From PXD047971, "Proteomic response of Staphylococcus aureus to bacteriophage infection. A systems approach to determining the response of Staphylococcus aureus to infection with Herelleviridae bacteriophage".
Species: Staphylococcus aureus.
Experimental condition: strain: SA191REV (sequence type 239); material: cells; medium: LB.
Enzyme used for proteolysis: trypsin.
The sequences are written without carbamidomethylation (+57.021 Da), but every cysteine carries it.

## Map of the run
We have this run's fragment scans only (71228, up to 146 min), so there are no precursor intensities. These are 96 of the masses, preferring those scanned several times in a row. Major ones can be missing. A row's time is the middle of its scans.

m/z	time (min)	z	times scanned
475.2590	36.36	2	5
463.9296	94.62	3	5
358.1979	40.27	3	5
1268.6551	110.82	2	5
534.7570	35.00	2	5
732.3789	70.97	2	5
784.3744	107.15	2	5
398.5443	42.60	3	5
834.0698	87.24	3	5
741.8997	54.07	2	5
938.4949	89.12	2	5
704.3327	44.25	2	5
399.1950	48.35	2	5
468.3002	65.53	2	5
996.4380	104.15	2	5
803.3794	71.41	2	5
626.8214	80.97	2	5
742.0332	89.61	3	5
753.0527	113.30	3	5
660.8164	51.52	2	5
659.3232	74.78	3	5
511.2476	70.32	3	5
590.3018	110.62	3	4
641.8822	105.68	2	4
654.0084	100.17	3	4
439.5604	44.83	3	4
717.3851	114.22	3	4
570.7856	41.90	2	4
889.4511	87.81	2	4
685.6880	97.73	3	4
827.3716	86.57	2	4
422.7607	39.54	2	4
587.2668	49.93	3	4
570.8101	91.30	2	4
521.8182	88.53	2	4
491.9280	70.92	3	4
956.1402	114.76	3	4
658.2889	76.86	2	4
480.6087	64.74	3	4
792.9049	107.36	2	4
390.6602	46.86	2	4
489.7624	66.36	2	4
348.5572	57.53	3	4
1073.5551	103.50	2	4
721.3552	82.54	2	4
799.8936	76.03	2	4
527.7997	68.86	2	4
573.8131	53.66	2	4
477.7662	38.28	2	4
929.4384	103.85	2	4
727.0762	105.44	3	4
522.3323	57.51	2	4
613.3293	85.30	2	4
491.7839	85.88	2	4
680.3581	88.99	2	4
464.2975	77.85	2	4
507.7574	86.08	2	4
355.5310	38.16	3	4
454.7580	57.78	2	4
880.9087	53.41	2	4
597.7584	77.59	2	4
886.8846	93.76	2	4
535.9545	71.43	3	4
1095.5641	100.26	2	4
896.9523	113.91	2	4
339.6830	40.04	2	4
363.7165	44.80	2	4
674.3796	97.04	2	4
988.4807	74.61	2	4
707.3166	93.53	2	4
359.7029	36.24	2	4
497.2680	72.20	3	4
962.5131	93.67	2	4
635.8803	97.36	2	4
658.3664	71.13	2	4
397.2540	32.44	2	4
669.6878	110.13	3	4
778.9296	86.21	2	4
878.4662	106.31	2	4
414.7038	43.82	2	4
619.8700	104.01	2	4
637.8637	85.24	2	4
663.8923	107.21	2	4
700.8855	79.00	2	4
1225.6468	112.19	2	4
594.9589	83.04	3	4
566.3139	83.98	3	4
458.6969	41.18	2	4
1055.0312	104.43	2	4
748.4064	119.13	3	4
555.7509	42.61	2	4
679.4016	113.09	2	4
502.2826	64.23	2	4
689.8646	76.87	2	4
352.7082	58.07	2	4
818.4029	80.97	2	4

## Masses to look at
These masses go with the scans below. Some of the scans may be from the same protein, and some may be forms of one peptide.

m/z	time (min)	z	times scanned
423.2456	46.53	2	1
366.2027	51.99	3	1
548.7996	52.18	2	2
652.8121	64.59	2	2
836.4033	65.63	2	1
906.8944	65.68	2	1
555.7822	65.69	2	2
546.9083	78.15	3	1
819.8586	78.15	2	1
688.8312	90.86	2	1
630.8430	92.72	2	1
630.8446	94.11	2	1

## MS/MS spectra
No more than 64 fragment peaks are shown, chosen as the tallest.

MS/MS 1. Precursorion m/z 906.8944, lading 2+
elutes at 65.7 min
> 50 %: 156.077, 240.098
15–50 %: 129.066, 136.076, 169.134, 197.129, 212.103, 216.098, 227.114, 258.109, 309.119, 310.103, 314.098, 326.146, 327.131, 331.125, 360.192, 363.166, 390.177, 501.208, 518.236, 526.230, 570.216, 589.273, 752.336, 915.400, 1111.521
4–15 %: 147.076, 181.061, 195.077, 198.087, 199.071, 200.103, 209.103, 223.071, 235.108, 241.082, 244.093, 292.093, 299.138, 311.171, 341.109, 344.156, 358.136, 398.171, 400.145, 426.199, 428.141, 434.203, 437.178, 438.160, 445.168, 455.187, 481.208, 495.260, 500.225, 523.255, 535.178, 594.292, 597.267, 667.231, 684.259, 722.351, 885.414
Best candidate: EQSQDNPVYYAQYAH, 99%
From: Arginine--tRNA ligase (argS, Q932F6)
Peak labels: 136.08 [imm Y], 156.08 [y1], 169.13 [int. PV-CO], 197.13 [int. PV], 198.09 [int. QS-H2O], 200.10 [int. AQ], 209.10 [y2-H2O], 212.10 [int. NP], 216.10 [int. QS], 227.11 [y2], 235.11 [int. YA], 240.10 [b2-H2O], 241.08 [b2-NH3], 244.09 [int. QD], 258.11 [b2], 311.17 [int. NPV], 326.15 [int. QSQ-H2O], 327.13 [b3-H2O], 331.13 [int. SQD], 344.16 [int. QSQ], 358.14 [int. QDN], 360.19 [int. PVY], 363.17 [int. YAQ], 390.18 [y3], 398.17 [int. YYA], 426.20 [int. VYY], 434.20 [int. AQYA], 445.17 [int. SQDN], 455.19 [b4-H2O], 500.23 [y4-H2O], 501.21 [y4-NH3], 518.24 [y4], 523.26 [int. PVYY], 526.23 [int. YYAQ], 570.22 [b5-H2O], 589.27 [y5], 594.29 [int. PVYYA], 684.26 [b6-H2O], 722.35 [int. PVYYAQ], 752.34 [y6], 915.40 [y7], 1111.52 [y9]

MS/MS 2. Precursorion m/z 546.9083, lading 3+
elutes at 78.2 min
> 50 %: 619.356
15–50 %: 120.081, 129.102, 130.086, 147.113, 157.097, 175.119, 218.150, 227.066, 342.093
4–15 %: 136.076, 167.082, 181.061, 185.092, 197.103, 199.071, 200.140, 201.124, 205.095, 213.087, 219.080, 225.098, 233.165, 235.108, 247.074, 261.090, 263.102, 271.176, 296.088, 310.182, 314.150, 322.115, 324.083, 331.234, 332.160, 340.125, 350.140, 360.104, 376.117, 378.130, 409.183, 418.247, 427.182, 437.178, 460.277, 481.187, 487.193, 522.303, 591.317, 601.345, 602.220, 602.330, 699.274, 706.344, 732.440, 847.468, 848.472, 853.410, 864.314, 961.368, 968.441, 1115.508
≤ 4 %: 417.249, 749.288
Best candidate: SPDSHFDFDMELAK, 99%
From: Arginine--tRNA ligase (argS, Q932F6)
Peak labels: 120.08 [imm F], 129.10 [y1-H2O], 130.09 [y1-NH3], 147.11 [y1], 157.10 [a2], 167.08 [b2-H2O], 185.09 [b2], 200.14 [y2-H2O], 201.12 [y2-NH3], 218.15 [y2], 322.12 [int. DSH-H2O], 331.23 [y3], 340.13 [int. DSH], 376.12 [int. DME], 378.13 [int. DFD], 437.18 [int. PDSH], 460.28 [y4], 487.19 [int. DSHF], 591.32 [y5], 699.27 [int. PDSHFD], 706.34 [y6], 853.41 [y7], 968.44 [y8], 1115.51 [y9]
Likely interfering peptide: EDDIPSFIR (2+), giving 175.12 [y1], 360.10 [b3], 522.30 [y4], 619.36 [y5], 732.44 [y6], 847.47 [y7]

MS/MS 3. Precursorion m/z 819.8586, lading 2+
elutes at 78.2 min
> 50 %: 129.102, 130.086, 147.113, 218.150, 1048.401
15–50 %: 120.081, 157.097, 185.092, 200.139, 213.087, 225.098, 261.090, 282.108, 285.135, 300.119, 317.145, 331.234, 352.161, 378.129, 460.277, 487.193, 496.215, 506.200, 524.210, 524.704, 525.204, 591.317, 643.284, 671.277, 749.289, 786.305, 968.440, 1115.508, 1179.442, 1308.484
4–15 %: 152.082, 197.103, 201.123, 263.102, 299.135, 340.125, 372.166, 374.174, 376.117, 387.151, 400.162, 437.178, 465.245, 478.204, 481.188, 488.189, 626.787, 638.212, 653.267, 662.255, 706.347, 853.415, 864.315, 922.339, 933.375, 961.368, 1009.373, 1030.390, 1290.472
The same neutral mass as scan 2, in a different charge state and at about the same time. The peaks in common include scan 2's y2, y3, y4, y5, y6, y7, y8 and y9.
Best candidate: SPDSHFDFDMELAK, 99%
From: Arginine--tRNA ligase (argS, Q932F6)
Peak labels: 120.08 [imm F], 129.10 [y1-H2O], 130.09 [y1-NH3], 147.11 [y1], 157.10 [a2], 185.09 [b2], 197.10 [int. SH-CO], 200.14 [y2-H2O], 201.12 [y2-NH3], 213.09 [int. PD], 218.15 [y2], 225.10 [int. SH], 261.09 [int. ME], 263.10 [int. FD], 282.11 [b3-H2O], 285.14 [int. HF], 300.12 [b3], 331.23 [y3], 340.13 [int. DSH], 372.17 [int. SHF], 374.17 [int. MEL], 376.12 [int. DME], 378.13 [int. DFD], 387.15 [b4], 400.16 [int. HFD], 437.18 [int. PDSH], 460.28 [y4], 487.19 [int. DSHF], 496.22 [a5], 506.20 [b5-H2O], 524.21 [b5], 524.70 [b9(2+)], 525.20 [b9(2+)+i], 591.32 [y5], 626.79 [y10(2+)], 643.28 [a6], 653.27 [b6-H2O], 671.28 [b6], 706.35 [y6], 786.31 [b7], 853.42 [y7], 933.38 [b8], 968.44 [y8], 1030.39 [b9-H2O], 1048.40 [b9], 1115.51 [y9], 1179.44 [b10], 1290.47 [b11-H2O], 1308.48 [b11]

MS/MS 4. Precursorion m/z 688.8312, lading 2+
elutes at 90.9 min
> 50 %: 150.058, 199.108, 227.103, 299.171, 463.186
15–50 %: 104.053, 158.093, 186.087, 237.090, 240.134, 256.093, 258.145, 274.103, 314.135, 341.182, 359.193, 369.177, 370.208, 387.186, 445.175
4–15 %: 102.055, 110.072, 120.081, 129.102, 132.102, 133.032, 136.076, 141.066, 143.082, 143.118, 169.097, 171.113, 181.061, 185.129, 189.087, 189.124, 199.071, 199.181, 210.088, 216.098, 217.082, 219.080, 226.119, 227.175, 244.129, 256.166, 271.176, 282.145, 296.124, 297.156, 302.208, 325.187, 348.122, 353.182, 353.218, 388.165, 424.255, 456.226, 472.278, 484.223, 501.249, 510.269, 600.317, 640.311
Best candidate: NALAMVGVSAPESM, 99%
From: Arginine--tRNA ligase (argS, Q932F6)
Peak labels: 102.06 [imm E], 104.05 [imm M], 150.06 [y1], 158.09 [a2], 186.09 [b2], 219.08 [y2-H2O], 226.12 [int. GVS-H2O], 237.09 [y2], 240.13 [int. VSA-H2O], 244.13 [int. GVS], 256.17 [int. ALA], 258.15 [int. VSA], 271.18 [a3], 282.15 [b3-NH3], 296.12 [int. PES-H2O], 299.17 [b3], 314.14 [int. PES], 348.12 [y3-H2O], 353.18 [b4-NH3], 370.21 [b4], 445.18 [y4-H2O], 463.19 [y4], 484.22 [b5-NH3], 501.25 [b5], 600.32 [b6], 640.31 [b7-NH3]

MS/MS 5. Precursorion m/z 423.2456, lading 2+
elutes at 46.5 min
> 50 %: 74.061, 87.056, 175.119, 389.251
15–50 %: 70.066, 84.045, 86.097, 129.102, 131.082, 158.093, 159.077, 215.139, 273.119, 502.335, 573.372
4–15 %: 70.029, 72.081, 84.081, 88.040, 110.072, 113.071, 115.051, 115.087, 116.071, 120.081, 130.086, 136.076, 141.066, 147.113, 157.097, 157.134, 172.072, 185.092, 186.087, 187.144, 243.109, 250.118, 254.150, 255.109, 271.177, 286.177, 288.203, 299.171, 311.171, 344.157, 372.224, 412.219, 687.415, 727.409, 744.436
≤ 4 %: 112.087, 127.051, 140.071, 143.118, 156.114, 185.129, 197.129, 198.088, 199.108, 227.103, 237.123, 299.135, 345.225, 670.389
Best candidate: TGNAITLR, 99%
From: Arginine--tRNA ligase (argS, Q932F6)
Peak labels: 74.06 [a1], 86.10 [imm L/I], 87.06 [imm N], 112.09 [imm R-NH3], 131.08 [a2], 141.07 [b2-H2O], 157.13 [int. AI-CO], 158.09 [y1-NH3], 159.08 [b2], 172.07 [int. GN], 175.12 [y1], 185.13 [int. AI], 186.09 [int. NA], 187.14 [int. IT-CO], 197.13 [int. IT-H2O], 215.14 [int. IT], 243.11 [int. GNA], 255.11 [b3-H2O], 271.18 [y2-NH3], 273.12 [b3], 286.18 [int. AIT], 288.20 [y2], 299.17 [int. NAI], 344.16 [b4], 372.22 [y3-NH3], 389.25 [y3], 502.34 [y4], 573.37 [y5], 670.39 [y6-NH3], 687.42 [y6], 727.41 [y7-NH3], 744.44 [y7]

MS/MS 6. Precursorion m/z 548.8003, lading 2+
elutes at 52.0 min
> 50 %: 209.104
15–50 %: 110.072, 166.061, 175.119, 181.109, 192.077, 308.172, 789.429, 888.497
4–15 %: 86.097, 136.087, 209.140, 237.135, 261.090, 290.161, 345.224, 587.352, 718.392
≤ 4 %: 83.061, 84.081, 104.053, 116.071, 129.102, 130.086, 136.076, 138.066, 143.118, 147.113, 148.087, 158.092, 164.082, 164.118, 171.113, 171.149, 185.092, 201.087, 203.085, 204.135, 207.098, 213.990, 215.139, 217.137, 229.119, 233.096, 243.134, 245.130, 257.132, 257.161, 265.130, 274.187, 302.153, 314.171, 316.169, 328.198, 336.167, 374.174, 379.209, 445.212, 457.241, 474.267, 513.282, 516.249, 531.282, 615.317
Best candidate: AHVAMIEAVR, 99%
From: Arginine--tRNA ligase (argS, Q932F6)
Peak labels: 86.10 [imm L/I], 104.05 [imm M], 110.07 [imm H], 143.12 [int. VA-CO], 158.09 [y1-NH3], 171.11 [int. VA], 175.12 [y1], 181.11 [a2], 201.09 [int. EA], 203.09 [int. AM], 209.10 [b2], 209.14 [int. HV-CO], 215.14 [int. IE-CO], 217.14 [int. MI-CO], 237.14 [int. HV], 243.13 [int. IE], 245.13 [int. MI], 257.16 [y2-NH3], 274.19 [y2], 290.16 [b3-H2O], 302.15 [int. VAM], 308.17 [b3], 314.17 [int. IEA], 316.17 [int. AMI], 328.20 [y3-NH3], 345.22 [y3], 374.17 [int. MIE], 379.21 [b4], 445.21 [int. AMIE], 457.24 [y4-NH3], 474.27 [y4], 513.28 [y9(2+)], 587.35 [y5], 718.39 [y6], 789.43 [y7], 888.50 [y8]

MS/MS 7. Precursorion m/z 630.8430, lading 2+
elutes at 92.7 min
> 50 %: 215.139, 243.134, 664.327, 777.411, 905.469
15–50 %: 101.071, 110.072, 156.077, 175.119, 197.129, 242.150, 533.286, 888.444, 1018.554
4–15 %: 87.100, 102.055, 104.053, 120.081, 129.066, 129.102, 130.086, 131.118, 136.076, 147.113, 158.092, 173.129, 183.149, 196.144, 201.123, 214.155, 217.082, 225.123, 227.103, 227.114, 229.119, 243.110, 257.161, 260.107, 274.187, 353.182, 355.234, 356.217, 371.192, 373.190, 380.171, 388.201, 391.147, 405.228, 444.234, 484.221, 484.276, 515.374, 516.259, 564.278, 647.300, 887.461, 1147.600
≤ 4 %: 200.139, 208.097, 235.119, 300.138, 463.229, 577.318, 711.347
Best candidate: LEIQIMQMVR, 99%
From: Arginine--tRNA ligase (argS, Q932F6)
Peak labels: 101.07 [imm Q], 102.06 [imm E], 104.05 [imm M], 158.09 [y1-NH3], 175.12 [y1], 214.16 [int. IQ-CO], 215.14 [a2], 225.12 [b2-H2O], 242.15 [int. IQ], 243.13 [b2], 257.16 [y2-NH3], 260.11 [int. MQ], 274.19 [y2], 353.18 [int. EIQ-H2O], 355.23 [int. IQI], 356.22 [b3], 371.19 [int. EIQ], 373.19 [int. QIM], 388.20 [y3-NH3], 391.15 [int. MQM], 405.23 [y3], 484.28 [b4], 516.26 [y4-NH3], 533.29 [y4], 647.30 [y5-NH3], 664.33 [y5], 777.41 [y6], 888.44 [y7-NH3], 905.47 [y7], 1018.55 [y8], 1147.60 [y9]

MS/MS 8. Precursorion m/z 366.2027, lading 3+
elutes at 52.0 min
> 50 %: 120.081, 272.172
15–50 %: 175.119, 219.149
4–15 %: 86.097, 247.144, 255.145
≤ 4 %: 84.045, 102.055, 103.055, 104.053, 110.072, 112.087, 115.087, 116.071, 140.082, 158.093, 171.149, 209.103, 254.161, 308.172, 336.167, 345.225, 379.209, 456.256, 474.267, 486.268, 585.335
The same neutral mass as scan 6, at another charge and at about the same time. The peaks in common include that scan's b2, b3, b4, y1, y3 and y4.
Best candidate: AHVAMIEAVR, 99%
From: Arginine--tRNA ligase (argS, Q932F6)
Peak labels: 84.05 [imm E-H2O], 86.10 [imm L/I], 102.06 [imm E], 104.05 [imm M], 110.07 [imm H], 112.09 [imm R-NH3], 158.09 [y1-NH3], 175.12 [y1], 209.10 [b2], 308.17 [b3], 345.23 [y3], 379.21 [b4], 456.26 [y4-H2O], 474.27 [y4]

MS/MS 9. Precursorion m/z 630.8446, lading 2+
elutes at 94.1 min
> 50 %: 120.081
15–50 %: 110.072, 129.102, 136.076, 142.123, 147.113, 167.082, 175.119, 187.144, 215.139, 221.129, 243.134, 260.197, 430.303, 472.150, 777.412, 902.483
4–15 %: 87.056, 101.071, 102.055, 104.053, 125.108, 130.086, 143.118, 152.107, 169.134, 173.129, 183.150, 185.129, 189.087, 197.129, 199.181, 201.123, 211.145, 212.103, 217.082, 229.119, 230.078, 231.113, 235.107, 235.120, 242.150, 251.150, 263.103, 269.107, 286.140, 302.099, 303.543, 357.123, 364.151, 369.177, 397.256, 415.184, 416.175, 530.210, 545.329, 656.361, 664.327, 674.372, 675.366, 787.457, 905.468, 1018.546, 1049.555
The same precursor as scan 7. The peaks in common include scan 7's b2, y1, y5, y6, y7 and y8.
Best candidate: LEIQIMQMVR, 99%
From: Arginine--tRNA ligase (argS, Q932F6)
Peak labels: 101.07 [imm Q], 102.06 [imm E], 104.05 [imm M], 175.12 [y1], 215.14 [a2], 243.13 [b2], 664.33 [y5], 777.41 [y6], 905.47 [y7], 1018.55 [y8]

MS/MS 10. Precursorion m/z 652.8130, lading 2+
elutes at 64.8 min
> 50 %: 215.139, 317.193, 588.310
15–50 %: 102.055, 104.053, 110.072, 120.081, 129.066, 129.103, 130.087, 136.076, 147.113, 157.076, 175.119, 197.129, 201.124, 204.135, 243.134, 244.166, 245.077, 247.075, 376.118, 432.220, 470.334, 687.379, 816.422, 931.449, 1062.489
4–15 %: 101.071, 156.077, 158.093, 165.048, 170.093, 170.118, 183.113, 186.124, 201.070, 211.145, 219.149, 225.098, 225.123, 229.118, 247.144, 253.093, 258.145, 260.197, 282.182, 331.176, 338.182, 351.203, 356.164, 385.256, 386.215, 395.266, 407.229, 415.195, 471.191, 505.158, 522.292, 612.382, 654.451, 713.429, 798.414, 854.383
Best candidate: EIMDEVGVDAAR, 99%
From: Arginine--tRNA ligase (argS, Q932F6)
Peak labels: 102.06 [a1], 104.05 [imm M], 158.09 [y1-NH3], 175.12 [y1], 201.12 [int. EV-CO], 215.14 [a2], 225.12 [b2-H2O], 229.12 [int. EV], 243.13 [b2], 245.08 [int. DE], 247.08 [int. MD], 317.19 [y3], 356.16 [b3-H2O], 376.12 [int. MDE], 415.20 [y4-NH3], 432.22 [y4], 471.19 [b4-H2O], 588.31 [y6], 687.38 [y7], 798.41 [y8-H2O], 816.42 [y8], 931.45 [y9], 1062.49 [y10]

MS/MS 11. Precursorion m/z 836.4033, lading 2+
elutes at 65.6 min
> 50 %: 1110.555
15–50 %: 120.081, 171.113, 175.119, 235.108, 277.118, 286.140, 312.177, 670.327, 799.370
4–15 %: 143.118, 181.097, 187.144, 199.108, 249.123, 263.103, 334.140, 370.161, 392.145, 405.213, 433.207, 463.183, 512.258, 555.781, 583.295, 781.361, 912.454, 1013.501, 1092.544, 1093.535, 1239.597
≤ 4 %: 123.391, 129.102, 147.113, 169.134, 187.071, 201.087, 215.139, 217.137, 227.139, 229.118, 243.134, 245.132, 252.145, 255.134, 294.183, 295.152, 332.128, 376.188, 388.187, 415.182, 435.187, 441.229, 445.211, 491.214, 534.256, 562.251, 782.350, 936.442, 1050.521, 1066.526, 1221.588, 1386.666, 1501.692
Best candidate: VADFEPTIESAAEHR, 99%
From: Arginine--tRNA ligase (argS, Q932F6)
Peak labels: 120.08 [imm F], 143.12 [a2], 171.11 [b2], 175.12 [y1], 181.10 [int. PT-H2O], 187.07 [int. AD], 187.14 [int. TI-CO], 199.11 [int. PT], 201.09 [int. AE], 215.14 [int. TI], 235.11 [int. DF-CO], 243.13 [int. IE], 249.12 [int. FE-CO], 263.10 [int. DF], 277.12 [int. FE], 286.14 [b3], 295.15 [y2-NH3], 312.18 [y2], 334.14 [int. ADF], 392.15 [int. DFE], 405.21 [a4], 433.21 [b4], 463.18 [int. ADFE], 512.26 [y4], 534.26 [a5], 555.78 [y10(2+)], 562.25 [b5], 583.30 [y5], 670.33 [y6], 781.36 [y7-H2O], 782.35 [y7-NH3], 799.37 [y7], 912.45 [y8], 1013.50 [y9], 1092.54 [y10-H2O], 1093.54 [y10-NH3], 1110.56 [y10], 1221.59 [y11-H2O], 1239.60 [y11], 1386.67 [y12], 1501.69 [y13]

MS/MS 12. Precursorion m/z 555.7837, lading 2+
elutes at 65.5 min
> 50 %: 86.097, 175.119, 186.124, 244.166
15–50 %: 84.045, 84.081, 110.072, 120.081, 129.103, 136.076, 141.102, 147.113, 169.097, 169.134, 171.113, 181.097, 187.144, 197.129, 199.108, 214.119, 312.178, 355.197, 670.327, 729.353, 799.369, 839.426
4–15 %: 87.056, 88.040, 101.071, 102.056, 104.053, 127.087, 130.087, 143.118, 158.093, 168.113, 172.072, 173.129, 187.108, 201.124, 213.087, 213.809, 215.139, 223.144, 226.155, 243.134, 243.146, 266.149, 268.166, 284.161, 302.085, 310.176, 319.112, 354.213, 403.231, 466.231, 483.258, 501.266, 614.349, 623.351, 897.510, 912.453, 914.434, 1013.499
Compared with scan 11, the neutral mass is about 561.24 Da lighter. Recurring here: scan 11's y1, y2, y8 and y9.
Best candidate: PTIESAAEHR, 90%
From: Arginine--tRNA ligase (argS, Q932F6)
Peak labels: 84.05 [imm E-H2O], 86.10 [imm L/I], 102.06 [imm E], 110.07 [imm H], 158.09 [y1-NH3], 171.11 [a2], 175.12 [y1], 181.10 [b2-H2O], 199.11 [b2], 312.18 [y2], 912.45 [y8], 1013.50 [y9]

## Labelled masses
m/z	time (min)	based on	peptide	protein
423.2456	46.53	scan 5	TGNAITLR	argS
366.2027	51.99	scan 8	AHVAMIEAVR	argS
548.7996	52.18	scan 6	AHVAMIEAVR	argS
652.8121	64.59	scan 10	EIMDEVGVDAAR	argS
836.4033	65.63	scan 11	VADFEPTIESAAEHR	argS
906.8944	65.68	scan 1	EQSQDNPVYYAQYAH	argS
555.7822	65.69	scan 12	PTIESAAEHR	argS
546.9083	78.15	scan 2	SPDSHFDFDMELAK	argS
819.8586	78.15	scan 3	SPDSHFDFDMELAK	argS
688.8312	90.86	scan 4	NALAMVGVSAPESM	argS
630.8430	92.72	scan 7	LEIQIMQMVR	argS
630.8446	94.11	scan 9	LEIQIMQMVR	argS

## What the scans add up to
- Scans 1, 2, 3, 4, 5, 6, 7, 8, 9, 10, 11 and 12: 9 peptides of Arginine--tRNA ligase (argS, Q932F6). These scans cover residues 362-371, 385-404, 411-439, 477-491, 526-535 and 540-553 of its 553 residues.